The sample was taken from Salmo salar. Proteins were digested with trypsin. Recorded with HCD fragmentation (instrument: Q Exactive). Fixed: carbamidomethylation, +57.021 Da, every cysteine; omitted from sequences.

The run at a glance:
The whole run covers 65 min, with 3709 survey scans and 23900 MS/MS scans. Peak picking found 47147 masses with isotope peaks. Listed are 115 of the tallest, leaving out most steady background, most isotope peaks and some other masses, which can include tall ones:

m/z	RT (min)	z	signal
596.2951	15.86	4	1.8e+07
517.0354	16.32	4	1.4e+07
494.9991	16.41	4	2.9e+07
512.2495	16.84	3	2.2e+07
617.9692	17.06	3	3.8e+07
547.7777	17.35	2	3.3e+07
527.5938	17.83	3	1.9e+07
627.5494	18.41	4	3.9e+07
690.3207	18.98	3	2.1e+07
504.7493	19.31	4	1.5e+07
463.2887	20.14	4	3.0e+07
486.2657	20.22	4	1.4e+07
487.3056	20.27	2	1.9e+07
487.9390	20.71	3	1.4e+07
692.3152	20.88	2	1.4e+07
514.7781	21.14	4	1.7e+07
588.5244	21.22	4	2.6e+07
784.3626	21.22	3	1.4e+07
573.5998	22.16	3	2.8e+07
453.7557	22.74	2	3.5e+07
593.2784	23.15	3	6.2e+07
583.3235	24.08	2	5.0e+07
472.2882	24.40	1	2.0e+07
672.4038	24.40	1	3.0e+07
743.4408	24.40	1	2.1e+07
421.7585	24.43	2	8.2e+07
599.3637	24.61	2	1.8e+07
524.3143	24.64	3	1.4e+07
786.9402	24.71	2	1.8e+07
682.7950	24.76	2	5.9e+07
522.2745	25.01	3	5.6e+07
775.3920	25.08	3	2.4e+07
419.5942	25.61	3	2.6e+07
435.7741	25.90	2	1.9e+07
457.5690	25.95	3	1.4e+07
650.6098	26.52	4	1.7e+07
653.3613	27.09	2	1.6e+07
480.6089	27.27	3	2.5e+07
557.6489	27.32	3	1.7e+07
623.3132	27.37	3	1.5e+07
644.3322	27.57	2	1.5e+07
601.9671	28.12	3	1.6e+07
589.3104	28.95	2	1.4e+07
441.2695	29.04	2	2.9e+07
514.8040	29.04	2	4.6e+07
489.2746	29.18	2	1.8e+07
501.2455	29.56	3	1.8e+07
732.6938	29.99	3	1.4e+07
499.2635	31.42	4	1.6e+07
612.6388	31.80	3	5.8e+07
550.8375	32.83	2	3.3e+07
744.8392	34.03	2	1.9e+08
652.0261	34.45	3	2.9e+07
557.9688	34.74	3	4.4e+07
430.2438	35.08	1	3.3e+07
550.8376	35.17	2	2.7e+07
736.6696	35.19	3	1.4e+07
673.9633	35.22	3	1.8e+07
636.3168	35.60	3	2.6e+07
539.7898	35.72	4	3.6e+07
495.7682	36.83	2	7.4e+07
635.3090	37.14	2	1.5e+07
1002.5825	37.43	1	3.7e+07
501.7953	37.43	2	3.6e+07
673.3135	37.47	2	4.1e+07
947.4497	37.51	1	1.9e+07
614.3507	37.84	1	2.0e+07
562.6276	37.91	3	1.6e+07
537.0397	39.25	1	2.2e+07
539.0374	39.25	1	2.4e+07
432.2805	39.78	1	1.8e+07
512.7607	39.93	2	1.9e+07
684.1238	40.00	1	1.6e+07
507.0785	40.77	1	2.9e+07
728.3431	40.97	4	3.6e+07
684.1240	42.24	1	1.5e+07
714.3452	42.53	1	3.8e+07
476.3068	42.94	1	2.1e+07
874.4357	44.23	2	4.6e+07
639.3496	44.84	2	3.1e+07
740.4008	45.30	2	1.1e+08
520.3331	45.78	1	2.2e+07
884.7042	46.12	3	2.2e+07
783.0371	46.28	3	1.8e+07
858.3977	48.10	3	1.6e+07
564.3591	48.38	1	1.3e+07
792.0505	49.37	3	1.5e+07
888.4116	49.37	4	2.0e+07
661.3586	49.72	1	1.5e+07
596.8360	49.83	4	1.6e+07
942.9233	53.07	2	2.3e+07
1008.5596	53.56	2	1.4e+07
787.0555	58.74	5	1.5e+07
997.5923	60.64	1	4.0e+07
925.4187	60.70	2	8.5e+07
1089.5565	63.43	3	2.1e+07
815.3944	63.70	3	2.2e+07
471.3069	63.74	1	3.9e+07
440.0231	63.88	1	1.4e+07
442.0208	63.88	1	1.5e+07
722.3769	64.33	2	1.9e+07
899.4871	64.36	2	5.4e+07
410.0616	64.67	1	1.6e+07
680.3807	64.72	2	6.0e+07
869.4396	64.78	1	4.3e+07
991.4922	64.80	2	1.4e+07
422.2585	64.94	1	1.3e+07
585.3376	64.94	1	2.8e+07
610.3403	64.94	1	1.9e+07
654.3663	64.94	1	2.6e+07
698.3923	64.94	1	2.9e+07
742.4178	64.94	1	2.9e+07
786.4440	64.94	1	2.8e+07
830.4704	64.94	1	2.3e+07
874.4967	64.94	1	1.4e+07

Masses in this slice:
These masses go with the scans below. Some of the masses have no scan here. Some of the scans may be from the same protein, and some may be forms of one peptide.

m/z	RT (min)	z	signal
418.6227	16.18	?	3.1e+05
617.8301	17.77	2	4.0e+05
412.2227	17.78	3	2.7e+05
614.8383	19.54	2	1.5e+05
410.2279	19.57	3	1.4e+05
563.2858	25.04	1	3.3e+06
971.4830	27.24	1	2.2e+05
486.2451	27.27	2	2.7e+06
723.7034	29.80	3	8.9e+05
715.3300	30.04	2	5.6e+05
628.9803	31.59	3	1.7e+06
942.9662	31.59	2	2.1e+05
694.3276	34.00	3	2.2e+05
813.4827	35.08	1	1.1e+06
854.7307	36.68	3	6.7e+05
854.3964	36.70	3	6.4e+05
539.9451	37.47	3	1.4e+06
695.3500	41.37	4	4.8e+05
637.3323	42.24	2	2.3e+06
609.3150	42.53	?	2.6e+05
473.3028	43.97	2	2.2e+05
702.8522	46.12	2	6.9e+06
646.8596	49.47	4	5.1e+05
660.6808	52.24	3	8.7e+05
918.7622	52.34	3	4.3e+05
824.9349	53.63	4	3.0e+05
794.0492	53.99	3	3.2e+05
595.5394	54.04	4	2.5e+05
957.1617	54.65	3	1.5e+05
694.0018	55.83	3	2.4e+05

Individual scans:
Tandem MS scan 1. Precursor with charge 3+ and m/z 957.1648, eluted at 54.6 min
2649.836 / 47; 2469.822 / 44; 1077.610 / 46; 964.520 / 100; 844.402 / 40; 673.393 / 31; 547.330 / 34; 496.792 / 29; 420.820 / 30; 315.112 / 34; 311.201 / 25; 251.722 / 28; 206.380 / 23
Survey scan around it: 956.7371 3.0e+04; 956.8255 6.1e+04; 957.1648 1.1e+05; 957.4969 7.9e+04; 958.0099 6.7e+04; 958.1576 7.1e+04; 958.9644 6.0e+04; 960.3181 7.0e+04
Assignment: ATCVFGQLPKLEDGGFALYQSNAILR picked at isotope +1 - 0.60
Fragment annotation:
673.393: y6
964.520: y8 +YQ
1077.610: y9 +L
315.112: b3-H2O

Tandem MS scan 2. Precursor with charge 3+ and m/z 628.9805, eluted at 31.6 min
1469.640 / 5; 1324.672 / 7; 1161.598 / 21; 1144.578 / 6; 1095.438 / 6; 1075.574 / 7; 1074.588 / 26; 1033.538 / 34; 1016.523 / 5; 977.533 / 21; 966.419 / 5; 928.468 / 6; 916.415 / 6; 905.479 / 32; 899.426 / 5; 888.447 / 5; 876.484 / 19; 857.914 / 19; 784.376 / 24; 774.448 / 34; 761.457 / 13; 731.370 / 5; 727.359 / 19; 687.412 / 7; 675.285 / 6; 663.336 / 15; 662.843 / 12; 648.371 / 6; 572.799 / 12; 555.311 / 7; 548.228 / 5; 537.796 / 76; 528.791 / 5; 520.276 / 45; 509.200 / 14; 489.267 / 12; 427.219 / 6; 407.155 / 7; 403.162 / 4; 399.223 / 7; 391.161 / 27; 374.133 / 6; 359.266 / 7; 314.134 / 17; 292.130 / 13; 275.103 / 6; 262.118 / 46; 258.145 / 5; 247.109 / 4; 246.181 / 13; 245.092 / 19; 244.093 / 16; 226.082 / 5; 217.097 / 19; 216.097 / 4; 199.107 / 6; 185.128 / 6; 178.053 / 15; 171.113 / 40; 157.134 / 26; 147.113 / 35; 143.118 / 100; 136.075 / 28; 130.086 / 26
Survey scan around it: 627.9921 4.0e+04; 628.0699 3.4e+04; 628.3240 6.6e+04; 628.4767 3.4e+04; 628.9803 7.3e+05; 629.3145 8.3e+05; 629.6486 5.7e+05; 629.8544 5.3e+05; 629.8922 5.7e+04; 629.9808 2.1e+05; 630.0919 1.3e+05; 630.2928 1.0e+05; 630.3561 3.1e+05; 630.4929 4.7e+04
Assignment: AVFNEYQQMSGRDIVK - 0.99
Fragment annotation:
147.113: y1 +K
246.181: y2 +V
359.266: y3 +I
687.412: y6 +GRD
774.448: y7 +S
905.479: y8 +M
1033.538: y9 +Q
1161.598: y10 +Q
1324.672: y11 +Y
662.843: y11 2+
727.359: y12 2+ +E
784.376: y13 2+ +N
857.914: y14 2+ +F
171.113: b2 +AV
130.086: y1-NH3
1016.523: y9-NH3
1144.578: y10-NH3
572.799: y10-NH3 2+
143.118: a2
216.097: internal NE-CO
226.082: internal NE-H2O
244.093: internal NE
262.118: internal FN
292.130: internal YQ
391.161: internal FNE
407.155: internal NEY
136.075: Imm-Y

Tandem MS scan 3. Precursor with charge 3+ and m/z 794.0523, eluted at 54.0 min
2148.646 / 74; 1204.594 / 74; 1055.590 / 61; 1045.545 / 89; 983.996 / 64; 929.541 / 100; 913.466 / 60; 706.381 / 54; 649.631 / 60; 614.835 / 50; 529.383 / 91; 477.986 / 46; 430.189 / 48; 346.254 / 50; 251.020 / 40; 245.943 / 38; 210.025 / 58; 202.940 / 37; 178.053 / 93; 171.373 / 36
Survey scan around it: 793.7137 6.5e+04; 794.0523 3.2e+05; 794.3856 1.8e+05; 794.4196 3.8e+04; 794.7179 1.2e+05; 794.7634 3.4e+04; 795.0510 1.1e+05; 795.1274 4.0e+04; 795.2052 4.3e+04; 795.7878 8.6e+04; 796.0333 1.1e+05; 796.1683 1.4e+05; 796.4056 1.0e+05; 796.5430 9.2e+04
Assignment: DGKEAALIDMMCDGVEDLRLK picked at isotope +1 - 0.90
Fragment annotation:
529.383: y4
929.541: y8
1204.594: y10 +CD
430.189: b4
913.466: b9

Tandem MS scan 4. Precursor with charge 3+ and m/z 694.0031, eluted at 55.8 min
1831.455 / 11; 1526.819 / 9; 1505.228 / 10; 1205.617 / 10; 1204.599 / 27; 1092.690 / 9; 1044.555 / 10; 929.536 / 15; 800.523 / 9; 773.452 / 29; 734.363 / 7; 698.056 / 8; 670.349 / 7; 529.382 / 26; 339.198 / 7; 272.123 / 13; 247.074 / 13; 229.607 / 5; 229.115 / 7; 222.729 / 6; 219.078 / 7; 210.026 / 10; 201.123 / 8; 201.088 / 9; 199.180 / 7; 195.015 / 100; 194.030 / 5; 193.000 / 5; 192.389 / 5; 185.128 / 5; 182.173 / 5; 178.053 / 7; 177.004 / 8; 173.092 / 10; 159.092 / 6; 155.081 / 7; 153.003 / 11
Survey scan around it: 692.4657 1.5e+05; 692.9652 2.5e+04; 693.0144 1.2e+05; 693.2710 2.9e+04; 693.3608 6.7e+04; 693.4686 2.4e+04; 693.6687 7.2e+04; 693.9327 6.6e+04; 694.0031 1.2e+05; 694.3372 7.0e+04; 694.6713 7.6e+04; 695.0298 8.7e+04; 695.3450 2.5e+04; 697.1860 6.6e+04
Assignment: EAALIDMMCDGVEDLRLK picked at isotope +1 - 0.90
Fragment annotation:
529.382: y4
773.452: y6 +ED
929.536: y8 +GV
1044.555: y9 +D
1204.599: y10 +C
201.088: b2 +EA
272.123: b3 +A
173.092: a2

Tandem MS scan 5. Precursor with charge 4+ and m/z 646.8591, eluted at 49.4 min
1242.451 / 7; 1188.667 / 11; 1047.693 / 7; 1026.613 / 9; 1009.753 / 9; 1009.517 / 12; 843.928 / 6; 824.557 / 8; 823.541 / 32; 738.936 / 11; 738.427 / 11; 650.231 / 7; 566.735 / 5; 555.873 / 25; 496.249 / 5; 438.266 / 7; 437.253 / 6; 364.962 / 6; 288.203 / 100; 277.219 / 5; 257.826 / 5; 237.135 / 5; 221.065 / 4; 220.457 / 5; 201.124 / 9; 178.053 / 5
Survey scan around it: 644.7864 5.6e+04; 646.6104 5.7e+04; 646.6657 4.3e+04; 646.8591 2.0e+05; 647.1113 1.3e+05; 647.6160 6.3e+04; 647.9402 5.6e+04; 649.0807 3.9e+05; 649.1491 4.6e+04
Assignment: SLVHEKDEAVYSDIRVILLDIR picked at isotope +1 - 0.90
Fragment annotation:
288.203: y2 +IR
555.873: y9 2+
438.266: y11 3+ +SD
738.427: y12 2+ +Y
201.124: b2 +SL
437.253: b4 +VH
823.541: y7-H2O
496.249: b9-H2O 2+
237.135: internal VH

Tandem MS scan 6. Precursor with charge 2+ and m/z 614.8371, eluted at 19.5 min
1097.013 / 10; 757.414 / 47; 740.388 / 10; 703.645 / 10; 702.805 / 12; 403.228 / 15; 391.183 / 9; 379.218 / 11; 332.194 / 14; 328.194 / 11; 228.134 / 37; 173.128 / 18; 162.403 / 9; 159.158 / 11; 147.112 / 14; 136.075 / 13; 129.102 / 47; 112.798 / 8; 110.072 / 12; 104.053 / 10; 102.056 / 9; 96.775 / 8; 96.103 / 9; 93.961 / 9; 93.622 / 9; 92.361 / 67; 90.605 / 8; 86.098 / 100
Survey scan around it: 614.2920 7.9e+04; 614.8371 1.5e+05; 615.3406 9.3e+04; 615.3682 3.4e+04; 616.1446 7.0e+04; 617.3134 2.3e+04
Assignment: GGIMLPEKAQGK - 0.90
Fragment annotation:
147.112: y1 +K
332.194: y3 +QG
403.228: y4 +A
757.414: y7 +PEK
379.218: y7 2+
228.134: b3 +GGI
129.102: y1-H2O
740.388: y7-NH3
86.098: Imm-L/I
102.056: Imm-E
104.053: Imm-M

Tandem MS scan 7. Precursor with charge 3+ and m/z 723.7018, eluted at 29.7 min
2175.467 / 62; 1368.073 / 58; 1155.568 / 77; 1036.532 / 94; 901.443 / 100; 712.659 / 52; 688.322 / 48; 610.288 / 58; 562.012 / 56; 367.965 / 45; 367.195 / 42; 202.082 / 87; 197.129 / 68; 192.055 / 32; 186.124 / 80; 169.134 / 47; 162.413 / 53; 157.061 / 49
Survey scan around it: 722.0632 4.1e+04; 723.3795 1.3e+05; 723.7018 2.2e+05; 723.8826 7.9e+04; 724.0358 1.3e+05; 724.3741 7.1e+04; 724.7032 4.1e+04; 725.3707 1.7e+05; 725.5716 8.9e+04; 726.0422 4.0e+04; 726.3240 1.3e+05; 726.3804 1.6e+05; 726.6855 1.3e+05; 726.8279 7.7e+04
Assignment: SNAEIREINQIYKNEYGK - 0.90
Fragment annotation:
367.195: y3 +YGK
610.288: y5 +NE
901.443: y7 +YK
202.082: b2 +SN
1155.568: b10
186.124: y2-H2O

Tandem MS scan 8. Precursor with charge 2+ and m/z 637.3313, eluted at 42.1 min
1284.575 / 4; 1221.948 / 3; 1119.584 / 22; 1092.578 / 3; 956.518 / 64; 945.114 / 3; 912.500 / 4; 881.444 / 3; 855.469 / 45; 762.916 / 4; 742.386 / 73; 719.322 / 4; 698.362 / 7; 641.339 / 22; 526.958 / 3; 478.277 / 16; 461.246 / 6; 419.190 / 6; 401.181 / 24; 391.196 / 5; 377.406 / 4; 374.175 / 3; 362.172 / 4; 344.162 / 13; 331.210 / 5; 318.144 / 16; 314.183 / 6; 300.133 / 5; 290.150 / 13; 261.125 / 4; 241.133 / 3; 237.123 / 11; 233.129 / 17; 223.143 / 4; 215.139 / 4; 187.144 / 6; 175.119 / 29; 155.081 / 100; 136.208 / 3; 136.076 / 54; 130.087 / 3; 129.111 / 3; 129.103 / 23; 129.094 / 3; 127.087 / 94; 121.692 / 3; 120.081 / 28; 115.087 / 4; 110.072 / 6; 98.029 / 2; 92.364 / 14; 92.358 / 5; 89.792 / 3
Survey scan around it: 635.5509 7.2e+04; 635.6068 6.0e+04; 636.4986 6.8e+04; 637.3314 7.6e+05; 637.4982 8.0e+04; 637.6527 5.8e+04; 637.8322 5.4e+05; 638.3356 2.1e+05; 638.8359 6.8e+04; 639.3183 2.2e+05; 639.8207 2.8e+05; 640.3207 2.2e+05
Assignment: GPYTITYFGVR - 0.99
Fragment annotation:
175.119: y1 +R
331.210: y3 +GV
478.277: y4 +F
641.339: y5 +Y
742.386: y6 +T
855.469: y7 +I
956.518: y8 +T
1119.584: y9 +Y
155.081: b2 +GP
318.144: b3 +Y
419.190: b4 +T
314.183: y3-NH3
461.246: y4-NH3
300.133: b3-H2O
401.181: b4-H2O
127.087: a2
290.150: a3
391.196: a4
187.144: internal TI-CO
215.139: internal TI
233.129: internal PY-CO
261.125: internal PY
344.162: internal PYT-H2O
362.172: internal PYT
120.081: Imm-F
136.076: Imm-Y

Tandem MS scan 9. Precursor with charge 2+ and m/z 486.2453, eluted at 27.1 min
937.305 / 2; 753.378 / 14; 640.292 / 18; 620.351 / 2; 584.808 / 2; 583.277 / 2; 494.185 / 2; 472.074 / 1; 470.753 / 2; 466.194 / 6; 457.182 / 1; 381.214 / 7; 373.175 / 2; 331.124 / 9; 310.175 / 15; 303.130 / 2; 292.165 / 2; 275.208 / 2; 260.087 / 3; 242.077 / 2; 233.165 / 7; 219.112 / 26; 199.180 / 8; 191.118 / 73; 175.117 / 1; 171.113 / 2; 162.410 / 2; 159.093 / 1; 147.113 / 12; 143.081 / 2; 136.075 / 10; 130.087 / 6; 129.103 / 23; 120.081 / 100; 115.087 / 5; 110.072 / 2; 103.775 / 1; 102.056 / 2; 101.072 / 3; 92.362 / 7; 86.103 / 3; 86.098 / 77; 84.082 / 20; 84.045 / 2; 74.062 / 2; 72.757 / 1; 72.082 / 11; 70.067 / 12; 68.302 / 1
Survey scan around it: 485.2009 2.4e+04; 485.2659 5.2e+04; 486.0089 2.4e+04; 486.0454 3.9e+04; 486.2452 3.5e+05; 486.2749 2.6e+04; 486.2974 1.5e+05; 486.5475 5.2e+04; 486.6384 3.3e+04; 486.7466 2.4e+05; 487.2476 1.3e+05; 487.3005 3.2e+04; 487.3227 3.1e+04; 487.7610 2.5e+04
Assignment: AFLGSDAYK - 0.99
Fragment annotation:
147.113: y1 +K
310.175: y2 +Y
381.214: y3 +A
583.277: y5 +SD
640.292: y6 +G
753.378: y7 +L
219.112: b2 +AF
129.103: y1-H2O
130.087: y1-NH3
292.165: y2-H2O
191.118: a2
171.113: internal LG
242.077: internal GSD-H2O
260.087: internal GSD
331.124: internal GSDA
373.175: internal LGSD
84.082: Imm-K-NH3
86.098: Imm-L/I
120.081: Imm-F
136.075: Imm-Y

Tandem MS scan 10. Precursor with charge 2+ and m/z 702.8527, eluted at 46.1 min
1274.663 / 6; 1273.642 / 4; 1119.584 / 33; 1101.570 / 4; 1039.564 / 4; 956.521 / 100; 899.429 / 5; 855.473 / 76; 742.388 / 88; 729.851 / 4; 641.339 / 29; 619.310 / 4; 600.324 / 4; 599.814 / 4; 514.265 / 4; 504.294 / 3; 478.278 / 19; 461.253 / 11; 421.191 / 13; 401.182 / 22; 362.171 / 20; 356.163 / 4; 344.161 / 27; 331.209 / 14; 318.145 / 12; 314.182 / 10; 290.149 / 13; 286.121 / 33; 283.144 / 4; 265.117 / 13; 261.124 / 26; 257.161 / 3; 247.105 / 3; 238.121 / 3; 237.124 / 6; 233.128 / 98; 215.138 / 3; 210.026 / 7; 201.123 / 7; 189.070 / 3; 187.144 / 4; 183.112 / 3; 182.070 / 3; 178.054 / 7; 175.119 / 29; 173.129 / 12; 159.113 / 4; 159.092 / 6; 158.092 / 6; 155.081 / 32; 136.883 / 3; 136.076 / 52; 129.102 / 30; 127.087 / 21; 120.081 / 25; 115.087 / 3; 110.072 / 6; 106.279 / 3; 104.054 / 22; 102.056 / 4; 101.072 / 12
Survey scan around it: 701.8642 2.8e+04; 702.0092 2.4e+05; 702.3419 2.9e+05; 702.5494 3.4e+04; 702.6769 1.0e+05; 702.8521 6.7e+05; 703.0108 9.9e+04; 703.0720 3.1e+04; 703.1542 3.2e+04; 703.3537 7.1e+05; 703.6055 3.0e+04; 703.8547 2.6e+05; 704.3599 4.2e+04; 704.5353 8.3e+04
Against scan 8, the neutral mass is about 131.04 Da heavier. Shared peaks include that scan's y1, y3, y4, y5, y6, y7, y8 and y9. Moved by the same mass: that scan's b2 to 286.121 (b3 here).
Assignment: MGPYTITYFGVR - 0.99
Fragment annotation:
175.119: y1 +R
331.209: y3 +GV
478.278: y4 +F
641.339: y5 +Y
742.388: y6 +T
855.473: y7 +I
956.521: y8 +T
1119.584: y9 +Y
189.070: b2 +MG
286.121: b3 +P
158.092: y1-NH3
257.161: y2-NH3
314.182: y3-NH3
461.253: y4-NH3
1101.570: y9-H2O
599.814: y10-H2O 2+
127.087: internal GP-CO
155.081: internal GP
187.144: internal TI-CO
215.138: internal TI
233.128: internal PY-CO
237.124: internal YT-CO
261.124: internal PY
265.117: internal YT
318.145: internal GPY
344.161: internal PYT-H2O
362.171: internal PYT
104.054: Imm-M
120.081: Imm-F
136.076: Imm-Y

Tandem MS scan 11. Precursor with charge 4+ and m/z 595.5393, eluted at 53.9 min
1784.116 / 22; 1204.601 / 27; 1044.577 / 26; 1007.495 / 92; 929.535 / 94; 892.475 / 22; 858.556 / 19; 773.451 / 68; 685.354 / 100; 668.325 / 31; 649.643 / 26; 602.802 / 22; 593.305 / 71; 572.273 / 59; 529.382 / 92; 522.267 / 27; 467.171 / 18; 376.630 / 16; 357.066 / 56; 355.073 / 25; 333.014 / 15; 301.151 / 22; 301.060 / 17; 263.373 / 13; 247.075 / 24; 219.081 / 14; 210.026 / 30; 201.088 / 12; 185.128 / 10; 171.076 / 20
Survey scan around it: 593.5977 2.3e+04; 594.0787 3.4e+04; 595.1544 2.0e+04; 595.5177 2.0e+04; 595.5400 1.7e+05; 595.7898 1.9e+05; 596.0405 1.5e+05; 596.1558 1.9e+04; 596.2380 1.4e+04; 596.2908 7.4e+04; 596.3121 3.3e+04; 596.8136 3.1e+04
Assignment: DGKEAALIDMMCDGVEDLRLK - 0.90
Fragment annotation:
529.382: y4
773.451: y6 +ED
929.535: y8 +GV
1044.577: y9 +D
1204.601: y10 +C
602.802: y10 2+
668.325: y11 2+ +M
301.151: b3 +DGK
572.273: b6 +EAA
685.354: b7 +L
185.128: internal AL
201.088: internal EA
219.081: internal DM-CO
247.075: internal DM

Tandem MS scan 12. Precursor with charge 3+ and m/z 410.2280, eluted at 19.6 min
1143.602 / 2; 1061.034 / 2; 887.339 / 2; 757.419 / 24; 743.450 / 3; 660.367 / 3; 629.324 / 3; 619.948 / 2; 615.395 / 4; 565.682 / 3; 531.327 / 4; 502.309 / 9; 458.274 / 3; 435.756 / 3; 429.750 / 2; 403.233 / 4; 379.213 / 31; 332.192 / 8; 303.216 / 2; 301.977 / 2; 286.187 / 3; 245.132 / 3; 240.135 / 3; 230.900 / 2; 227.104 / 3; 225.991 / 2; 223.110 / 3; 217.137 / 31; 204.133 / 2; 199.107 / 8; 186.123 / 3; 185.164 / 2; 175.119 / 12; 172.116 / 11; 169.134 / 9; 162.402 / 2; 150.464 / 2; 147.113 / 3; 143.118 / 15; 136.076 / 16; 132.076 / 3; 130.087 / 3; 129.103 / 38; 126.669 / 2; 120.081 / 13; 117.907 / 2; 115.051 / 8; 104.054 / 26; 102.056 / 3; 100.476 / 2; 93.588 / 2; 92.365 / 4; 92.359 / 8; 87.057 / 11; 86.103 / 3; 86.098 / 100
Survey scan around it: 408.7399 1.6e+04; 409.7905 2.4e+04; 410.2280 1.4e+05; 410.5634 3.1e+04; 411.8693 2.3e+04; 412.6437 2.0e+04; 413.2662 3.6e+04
The same neutral mass as scan 6, in a different charge state and at about the same time. Shared peaks include that scan's y1, y3, y4, y7 and y7 2+.
Assignment: GGIMLPEKAQGK - 0.99
Fragment annotation:
147.113: y1 +K
204.133: y2 +G
332.192: y3 +Q
403.233: y4 +A
531.327: y5 +K
660.367: y6 +E
757.419: y7 +P
379.213: y7 2+
435.756: y8 2+ +L
115.051: b2 +GG
129.103: y1-H2O
130.087: y1-NH3
186.123: y2-H2O
87.057: a2
199.107: internal PE-CO
217.137: internal IM-CO
227.104: internal PE
245.132: internal IM
86.098: Imm-L/I
102.056: Imm-E
104.054: Imm-M

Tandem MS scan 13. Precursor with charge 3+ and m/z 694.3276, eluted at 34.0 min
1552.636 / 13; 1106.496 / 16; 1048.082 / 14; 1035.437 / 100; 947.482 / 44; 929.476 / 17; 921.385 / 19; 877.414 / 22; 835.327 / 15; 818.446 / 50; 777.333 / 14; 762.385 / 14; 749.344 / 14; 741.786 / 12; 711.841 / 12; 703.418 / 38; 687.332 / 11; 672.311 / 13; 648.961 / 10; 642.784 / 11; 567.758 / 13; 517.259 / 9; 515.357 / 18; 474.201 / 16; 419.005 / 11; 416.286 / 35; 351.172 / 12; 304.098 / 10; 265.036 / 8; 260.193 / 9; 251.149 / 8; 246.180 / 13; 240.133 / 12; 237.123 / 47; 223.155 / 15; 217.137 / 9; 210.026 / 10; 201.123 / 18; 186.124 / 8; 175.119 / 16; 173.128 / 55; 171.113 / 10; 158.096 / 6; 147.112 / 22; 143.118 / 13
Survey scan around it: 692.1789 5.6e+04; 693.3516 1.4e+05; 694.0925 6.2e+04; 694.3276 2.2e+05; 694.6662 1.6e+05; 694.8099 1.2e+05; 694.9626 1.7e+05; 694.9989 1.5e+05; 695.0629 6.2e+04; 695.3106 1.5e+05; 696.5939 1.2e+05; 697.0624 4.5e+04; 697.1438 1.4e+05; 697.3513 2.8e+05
Assignment: SICREMSGNVEDGMVAVVK - 0.90
Fragment annotation:
147.112: y1 +K
246.180: y2 +V
173.128: y3 2+ +V
416.286: y4 +A
515.357: y5 +V
703.418: y7 +GM
818.446: y8 +D
947.482: y9 +E
201.123: b2 +SI
517.259: b4 +CR
777.333: b6 +EM
921.385: b8 +SG
1035.437: b9 +N
567.758: b10 2+ +V
929.476: y9-H2O
749.344: a6
143.118: internal VA-CO
171.113: internal VA
304.098: internal DGM

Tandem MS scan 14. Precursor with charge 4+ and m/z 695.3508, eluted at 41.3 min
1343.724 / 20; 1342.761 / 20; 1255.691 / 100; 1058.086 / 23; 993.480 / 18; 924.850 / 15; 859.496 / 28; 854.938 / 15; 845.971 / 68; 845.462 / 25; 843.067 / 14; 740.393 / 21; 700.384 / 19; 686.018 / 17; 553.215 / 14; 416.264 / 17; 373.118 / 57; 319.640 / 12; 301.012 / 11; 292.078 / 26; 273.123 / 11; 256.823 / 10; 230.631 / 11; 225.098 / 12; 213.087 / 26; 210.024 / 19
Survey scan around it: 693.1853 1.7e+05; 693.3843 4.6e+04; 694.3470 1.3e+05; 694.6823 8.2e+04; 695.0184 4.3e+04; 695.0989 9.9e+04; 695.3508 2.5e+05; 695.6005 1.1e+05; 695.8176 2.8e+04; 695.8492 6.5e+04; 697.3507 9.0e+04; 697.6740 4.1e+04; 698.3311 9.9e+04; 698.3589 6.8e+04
Assignment: MCPDCPTLLPLHSPEGLESVKAGLR picked at isotope +1 - 0.90
Fragment annotation:
416.264: y4
859.496: y8
1255.691: y12
740.393: y14 2+ +HS
845.462: y16 2+ +PL
292.078: b2 +MC
373.118: internal CPD
845.971: y16 2+ isotope

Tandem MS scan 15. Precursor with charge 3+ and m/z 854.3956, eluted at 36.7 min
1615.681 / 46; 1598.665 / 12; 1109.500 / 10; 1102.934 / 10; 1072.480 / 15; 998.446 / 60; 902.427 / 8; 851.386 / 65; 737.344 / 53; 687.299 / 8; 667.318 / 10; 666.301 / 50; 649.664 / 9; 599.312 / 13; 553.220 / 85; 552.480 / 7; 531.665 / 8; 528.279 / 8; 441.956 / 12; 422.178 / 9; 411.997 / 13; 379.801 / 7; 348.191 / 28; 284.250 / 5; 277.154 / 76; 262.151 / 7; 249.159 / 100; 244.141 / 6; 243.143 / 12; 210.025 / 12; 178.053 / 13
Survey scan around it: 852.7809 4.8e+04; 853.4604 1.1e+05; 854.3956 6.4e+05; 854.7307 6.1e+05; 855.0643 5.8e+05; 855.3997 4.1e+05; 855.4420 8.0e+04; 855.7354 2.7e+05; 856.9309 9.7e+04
Assignment: LYAAGENKVGTDESQFNAIMCSR - 0.90
Fragment annotation:
262.151: y2 +SR
422.178: y3 +C
553.220: y4 +M
666.301: y5 +I
737.344: y6 +A
851.386: y7 +N
998.446: y8 +F
1615.681: y14
277.154: b2 +LY
348.191: b3 +A
244.141: y2-H2O
1109.500: y9-NH3
1598.665: y14-NH3
249.159: a2
243.143: internal NK

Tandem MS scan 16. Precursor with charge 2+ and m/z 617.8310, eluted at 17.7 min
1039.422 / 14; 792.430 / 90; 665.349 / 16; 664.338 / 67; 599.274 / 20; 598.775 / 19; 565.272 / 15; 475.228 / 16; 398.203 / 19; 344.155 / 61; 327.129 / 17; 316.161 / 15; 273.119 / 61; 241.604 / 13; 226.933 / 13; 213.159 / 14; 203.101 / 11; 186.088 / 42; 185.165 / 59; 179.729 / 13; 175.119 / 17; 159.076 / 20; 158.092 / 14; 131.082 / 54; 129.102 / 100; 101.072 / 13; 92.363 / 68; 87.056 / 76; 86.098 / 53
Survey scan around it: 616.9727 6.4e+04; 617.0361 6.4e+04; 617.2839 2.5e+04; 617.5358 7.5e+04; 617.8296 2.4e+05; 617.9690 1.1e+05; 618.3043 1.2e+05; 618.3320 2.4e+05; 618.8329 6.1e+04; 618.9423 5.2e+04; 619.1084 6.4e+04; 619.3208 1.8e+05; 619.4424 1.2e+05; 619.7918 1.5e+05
Assignment: SANAVKVENFR - 0.99
Fragment annotation:
175.119: y1 +R
565.272: y4 +ENF
664.338: y5 +V
792.430: y6 +K
159.076: b2 +SA
273.119: b3 +N
344.155: b4 +A
158.092: y1-NH3
327.129: b4-NH3
131.082: a2
316.161: a4
186.088: internal AN
87.056: Imm-N

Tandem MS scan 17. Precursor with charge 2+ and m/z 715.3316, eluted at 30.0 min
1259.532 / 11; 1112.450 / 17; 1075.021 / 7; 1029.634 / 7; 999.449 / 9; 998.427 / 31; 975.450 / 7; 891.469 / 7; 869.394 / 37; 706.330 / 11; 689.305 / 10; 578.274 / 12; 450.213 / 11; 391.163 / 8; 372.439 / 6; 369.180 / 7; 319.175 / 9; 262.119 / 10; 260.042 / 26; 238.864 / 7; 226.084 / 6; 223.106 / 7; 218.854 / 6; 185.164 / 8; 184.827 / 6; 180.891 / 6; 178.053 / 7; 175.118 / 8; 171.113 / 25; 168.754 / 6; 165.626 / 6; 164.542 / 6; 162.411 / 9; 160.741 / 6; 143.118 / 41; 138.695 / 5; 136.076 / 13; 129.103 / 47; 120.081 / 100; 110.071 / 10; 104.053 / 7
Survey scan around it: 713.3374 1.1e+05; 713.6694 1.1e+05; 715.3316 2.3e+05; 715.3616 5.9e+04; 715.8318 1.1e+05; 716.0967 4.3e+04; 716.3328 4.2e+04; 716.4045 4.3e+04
Compared with scan 2, the neutral mass is about 455.27 Da lighter. Recurring here: scan 2's b2. Moved by the same mass: scan 2's y7 to 319.175 (y3 here), y8 to 450.213 (y4 here), y9 to 578.274 (y5 here), y10 to 706.330 (y6 here), y11 to 869.394 (y7 here).
Assignment: AVFNEYQQMSGR - 0.99
Fragment annotation:
175.118: y1 +R
319.175: y3 +SG
450.213: y4 +M
578.274: y5 +Q
706.330: y6 +Q
869.394: y7 +Y
998.427: y8 +E
1259.532: y10 +FN
171.113: b2 +AV
689.305: y6-NH3
143.118: a2
262.119: internal FN
391.163: internal FNE
104.053: Imm-M
120.081: Imm-F
136.076: Imm-Y

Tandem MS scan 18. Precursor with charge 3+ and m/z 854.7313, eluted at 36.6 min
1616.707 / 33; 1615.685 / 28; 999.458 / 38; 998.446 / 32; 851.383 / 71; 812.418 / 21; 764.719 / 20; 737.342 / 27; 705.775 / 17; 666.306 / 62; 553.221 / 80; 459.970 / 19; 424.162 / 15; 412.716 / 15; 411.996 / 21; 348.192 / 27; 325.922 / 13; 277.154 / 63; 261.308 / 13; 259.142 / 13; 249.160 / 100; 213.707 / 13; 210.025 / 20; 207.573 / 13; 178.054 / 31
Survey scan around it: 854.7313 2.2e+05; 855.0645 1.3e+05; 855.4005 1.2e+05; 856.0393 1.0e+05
Assignment: LYAAGENKVGTDESQFNAIMCSR picked at isotope +1 - 0.90
Fragment annotation:
553.221: y4
666.306: y5 +I
737.342: y6 +A
851.383: y7 +N
998.446: y8 +F
1615.685: y14
277.154: b2 +LY
348.192: b3 +A
259.142: b2-H2O
249.160: a2
999.458: y8 isotope

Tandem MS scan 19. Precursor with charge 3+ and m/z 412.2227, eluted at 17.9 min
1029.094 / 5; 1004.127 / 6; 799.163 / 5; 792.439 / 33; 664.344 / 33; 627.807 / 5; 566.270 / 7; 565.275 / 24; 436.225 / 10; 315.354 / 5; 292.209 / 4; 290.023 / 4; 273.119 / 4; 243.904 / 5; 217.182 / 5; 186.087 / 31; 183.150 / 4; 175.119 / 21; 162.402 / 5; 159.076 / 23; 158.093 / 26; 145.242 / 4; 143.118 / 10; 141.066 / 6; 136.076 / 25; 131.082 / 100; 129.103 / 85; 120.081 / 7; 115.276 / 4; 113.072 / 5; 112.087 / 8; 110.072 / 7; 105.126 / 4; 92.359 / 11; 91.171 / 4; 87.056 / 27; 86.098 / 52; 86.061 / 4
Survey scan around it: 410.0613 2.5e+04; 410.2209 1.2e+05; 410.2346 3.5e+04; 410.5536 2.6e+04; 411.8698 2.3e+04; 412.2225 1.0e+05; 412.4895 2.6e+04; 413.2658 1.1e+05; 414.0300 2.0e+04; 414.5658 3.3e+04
Same neutral mass as scan 16, at another charge and at about the same time. Recurring here: scan 16's b2, b3, y1, y4, y5 and y6.
Assignment: SANAVKVENFR - 0.99
Fragment annotation:
175.119: y1 +R
436.225: y3 +NF
565.275: y4 +E
664.344: y5 +V
792.439: y6 +K
159.076: b2 +SA
273.119: b3 +N
158.093: y1-NH3
141.066: b2-H2O
131.082: a2
186.087: internal AN
87.056: Imm-N
112.087: Imm-R-NH3
120.081: Imm-F

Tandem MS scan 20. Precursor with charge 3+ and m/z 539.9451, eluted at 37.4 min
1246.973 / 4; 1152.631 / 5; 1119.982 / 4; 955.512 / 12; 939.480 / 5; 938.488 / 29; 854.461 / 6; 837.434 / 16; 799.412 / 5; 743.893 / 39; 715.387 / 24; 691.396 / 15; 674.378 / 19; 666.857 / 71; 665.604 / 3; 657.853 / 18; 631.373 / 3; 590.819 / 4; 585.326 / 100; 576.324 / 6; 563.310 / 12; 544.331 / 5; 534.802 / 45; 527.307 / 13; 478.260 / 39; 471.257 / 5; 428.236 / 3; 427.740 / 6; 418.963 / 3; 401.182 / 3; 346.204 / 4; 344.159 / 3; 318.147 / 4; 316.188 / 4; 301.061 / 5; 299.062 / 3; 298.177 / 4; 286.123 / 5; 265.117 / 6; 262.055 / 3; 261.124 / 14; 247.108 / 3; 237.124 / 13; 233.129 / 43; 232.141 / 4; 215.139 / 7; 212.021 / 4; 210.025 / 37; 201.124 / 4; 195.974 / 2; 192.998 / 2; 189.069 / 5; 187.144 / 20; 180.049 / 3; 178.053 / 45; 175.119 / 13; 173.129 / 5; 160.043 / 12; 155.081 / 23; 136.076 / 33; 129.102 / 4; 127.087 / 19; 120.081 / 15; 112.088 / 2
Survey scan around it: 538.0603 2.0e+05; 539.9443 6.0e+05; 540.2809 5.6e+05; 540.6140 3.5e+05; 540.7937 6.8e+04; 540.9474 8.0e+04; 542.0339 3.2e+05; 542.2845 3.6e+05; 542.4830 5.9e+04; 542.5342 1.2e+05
Relative to scan 10, the neutral mass is about 213.12 Da heavier. The peaks in common include scan 10's b2, b3 and y1. Shifted by that mass: that scan's y3 to 544.331 (y5 here), y4 to 691.396 (y6 here), y5 to 854.461 (y7 here), y6 to 955.512 (y8 here).
Assignment: MGPYTITYFGVRGR - 0.99
Fragment annotation:
175.119: y1 +R
232.141: y2 +G
544.331: y5 +GVR
691.396: y6 +F
346.204: y6 2+
854.461: y7 +Y
427.740: y7 2+
955.512: y8 +T
478.260: y8 2+
534.802: y9 2+ +I
585.326: y10 2+ +T
666.857: y11 2+ +Y
715.387: y12 2+ +P
743.893: y13 2+ +G
189.069: b2 +MG
286.123: b3 +P
527.307: y5-NH3
674.378: y6-NH3
837.434: y7-NH3
938.488: y8-NH3
576.324: y10-H2O 2+
657.853: y11-H2O 2+
127.087: internal GP-CO
155.081: internal GP
187.144: internal TI-CO
215.139: internal TI
233.129: internal PY-CO
237.124: internal YT-CO
247.108: internal YT-H2O
261.124: internal PY
265.117: internal YT
298.177: internal TIT-H2O
316.188: internal TIT
318.147: internal GPY
112.088: Imm-R-NH3
120.081: Imm-F
136.076: Imm-Y

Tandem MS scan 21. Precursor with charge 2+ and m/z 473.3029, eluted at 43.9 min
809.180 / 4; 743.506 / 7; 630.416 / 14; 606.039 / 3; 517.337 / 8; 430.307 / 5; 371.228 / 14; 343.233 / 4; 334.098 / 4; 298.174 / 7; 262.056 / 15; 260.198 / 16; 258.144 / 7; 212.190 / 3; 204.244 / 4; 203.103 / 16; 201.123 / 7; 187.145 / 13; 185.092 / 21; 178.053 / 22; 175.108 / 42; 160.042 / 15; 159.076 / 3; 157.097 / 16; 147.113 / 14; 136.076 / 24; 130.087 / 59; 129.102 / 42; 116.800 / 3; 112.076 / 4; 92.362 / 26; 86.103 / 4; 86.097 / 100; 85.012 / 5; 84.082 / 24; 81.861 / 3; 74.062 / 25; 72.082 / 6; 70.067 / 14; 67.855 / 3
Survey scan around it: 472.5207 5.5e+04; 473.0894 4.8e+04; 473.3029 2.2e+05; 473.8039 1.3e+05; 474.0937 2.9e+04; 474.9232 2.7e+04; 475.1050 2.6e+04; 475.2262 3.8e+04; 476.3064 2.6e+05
Assignment: TTLLSGLLK - 0.99
Fragment annotation:
147.113: y1 +K
260.198: y2 +L
430.307: y4 +GL
517.337: y5 +S
630.416: y6 +L
743.506: y7 +L
203.103: b2 +TT
129.102: y1-H2O
130.087: y1-NH3
185.092: b2-H2O
298.174: b3-H2O
74.062: a1
175.108: a2
201.123: internal LS
258.144: internal LSG
371.228: internal LLSG
84.082: Imm-K-NH3
86.097: Imm-L/I

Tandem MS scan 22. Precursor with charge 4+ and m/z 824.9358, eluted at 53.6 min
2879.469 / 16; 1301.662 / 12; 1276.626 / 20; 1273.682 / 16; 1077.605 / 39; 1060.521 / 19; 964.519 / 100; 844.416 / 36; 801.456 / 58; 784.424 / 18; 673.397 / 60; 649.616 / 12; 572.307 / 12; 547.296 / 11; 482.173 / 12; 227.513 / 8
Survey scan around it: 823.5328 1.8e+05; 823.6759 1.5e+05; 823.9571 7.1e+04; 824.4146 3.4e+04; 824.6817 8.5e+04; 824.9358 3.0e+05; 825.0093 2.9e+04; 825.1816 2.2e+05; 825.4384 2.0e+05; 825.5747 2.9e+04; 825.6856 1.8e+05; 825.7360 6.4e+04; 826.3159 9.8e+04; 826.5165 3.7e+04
Assignment: GDLKASCVFGQLPKFEDGGLVLYQSNAILR picked at isotope +1 - 0.60
Fragment annotation:
673.397: y6
801.456: y7 +Q
964.519: y8 +Y
1077.605: y9 +L
572.307: b6
1276.626: b12
1060.521: b20 2+
784.424: y7-NH3
1273.682: y23-H2O 2+

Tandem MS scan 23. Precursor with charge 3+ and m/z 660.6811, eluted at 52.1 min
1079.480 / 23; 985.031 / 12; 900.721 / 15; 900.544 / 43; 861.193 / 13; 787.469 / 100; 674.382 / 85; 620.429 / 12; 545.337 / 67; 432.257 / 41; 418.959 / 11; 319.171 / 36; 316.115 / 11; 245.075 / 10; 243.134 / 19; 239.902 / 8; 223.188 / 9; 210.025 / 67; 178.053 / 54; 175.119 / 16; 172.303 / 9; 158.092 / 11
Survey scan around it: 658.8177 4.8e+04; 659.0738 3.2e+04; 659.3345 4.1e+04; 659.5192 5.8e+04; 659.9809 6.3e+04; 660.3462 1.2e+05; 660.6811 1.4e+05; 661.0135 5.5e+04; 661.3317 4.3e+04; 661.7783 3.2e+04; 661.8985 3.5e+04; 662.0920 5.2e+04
Assignment: AMKGFGTDEAAIIEILGSR picked at isotope +1 - 0.90
Fragment annotation:
175.119: y1 +R
319.171: y3 +GS
432.257: y4 +L
545.337: y5 +I
674.382: y6 +E
787.469: y7 +I
900.544: y8 +I
1079.480: b11
158.092: y1-NH3
243.134: internal IE
245.075: internal DE
316.115: internal DEA

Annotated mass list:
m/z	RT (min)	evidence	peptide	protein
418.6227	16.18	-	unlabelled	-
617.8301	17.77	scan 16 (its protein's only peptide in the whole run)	SANAVKVENFR	PSME2 (rests on one peptide)
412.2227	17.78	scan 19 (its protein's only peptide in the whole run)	SANAVKVENFR	PSME2 (rests on one peptide)
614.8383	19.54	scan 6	GGIMLPEKAQGK	hsp10
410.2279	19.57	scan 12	GGIMLPEKAQGK	hsp10
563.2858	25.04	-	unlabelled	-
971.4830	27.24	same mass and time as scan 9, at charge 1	AFLGSDAYK	GSTP1
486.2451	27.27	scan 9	AFLGSDAYK	GSTP1
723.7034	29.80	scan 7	SNAEIREINQIYKNEYGK	Annexin (A0ABM3E4Q3)
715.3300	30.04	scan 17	AVFNEYQQMSGR	Annexin (A0ABM3E4Q3)
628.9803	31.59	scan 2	AVFNEYQQMSGRDIVK	Annexin (A0ABM3E4Q3)
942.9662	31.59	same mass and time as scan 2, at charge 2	AVFNEYQQMSGRDIVK	Annexin (A0ABM3E4Q3)
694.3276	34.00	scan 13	SICREMSGNVEDGMVAVVK	Annexin (A0ABM3E4Q3)
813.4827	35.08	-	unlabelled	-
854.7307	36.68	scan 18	LYAAGENKVGTDESQFNAIMCSR picked at isotope +1	Annexin (A0ABM3E4Q3)
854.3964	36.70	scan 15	LYAAGENKVGTDESQFNAIMCSR	Annexin (A0ABM3E4Q3)
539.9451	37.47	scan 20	MGPYTITYFGVRGR	GSTP1
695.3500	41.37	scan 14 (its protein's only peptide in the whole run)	MCPDCPTLLPLHSPEGLESVKAGLR picked at isotope +1	ahsg1 (rests on one peptide)
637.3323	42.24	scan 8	GPYTITYFGVR	GSTP1
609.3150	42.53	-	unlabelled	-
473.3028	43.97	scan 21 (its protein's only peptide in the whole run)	TTLLSGLLK	Phenylalanine--tRNA ligase beta subunit (A0A1S3NTN2) (rests on one peptide)
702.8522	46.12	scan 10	MGPYTITYFGVR	GSTP1
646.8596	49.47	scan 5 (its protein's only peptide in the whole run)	SLVHEKDEAVYSDIRVILLDIR picked at isotope +1	PSME2 (rests on one peptide)
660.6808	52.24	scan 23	AMKGFGTDEAAIIEILGSR picked at isotope +1	Annexin (A0ABM3E4Q3)
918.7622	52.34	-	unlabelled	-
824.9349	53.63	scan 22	GDLKASCVFGQLPKFEDGGLVLYQSNAILR picked at isotope +1 (uncertain)	GSTP1, if the peptide is right
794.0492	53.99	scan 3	DGKEAALIDMMCDGVEDLRLK picked at isotope +1	GSTP1
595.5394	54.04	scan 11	DGKEAALIDMMCDGVEDLRLK	GSTP1
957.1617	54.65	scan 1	ATCVFGQLPKLEDGGFALYQSNAILR picked at isotope +1 (uncertain)	a variant or close relative of GSTP1, if the peptide is right
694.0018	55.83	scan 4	EAALIDMMCDGVEDLRLK picked at isotope +1	GSTP1

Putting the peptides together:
- Scans 2, 7, 13, 15, 17, 18 and 23: 6 peptides of Annexin (LOC106589908, A0ABM3E4Q3). These scans cover residues 237-255, 328-345, 389-411 and 418-452 of its 530 residues.
- Scans 3, 4, 8, 9, 10, 11 and 20: 6 peptides of Glutathione S-transferase (GSTP1, B5XGZ2). These scans cover residues 1-14, 83-103 and 190-198 of its 208 residues. Scans 1 and 22 may belong here too.
- Scans 5, 16 and 19: 2 peptides of Proteasome activator complex subunit 2 (PSME2, B5XE01). These scans cover residues 11-21 and 194-215 of its 244 residues.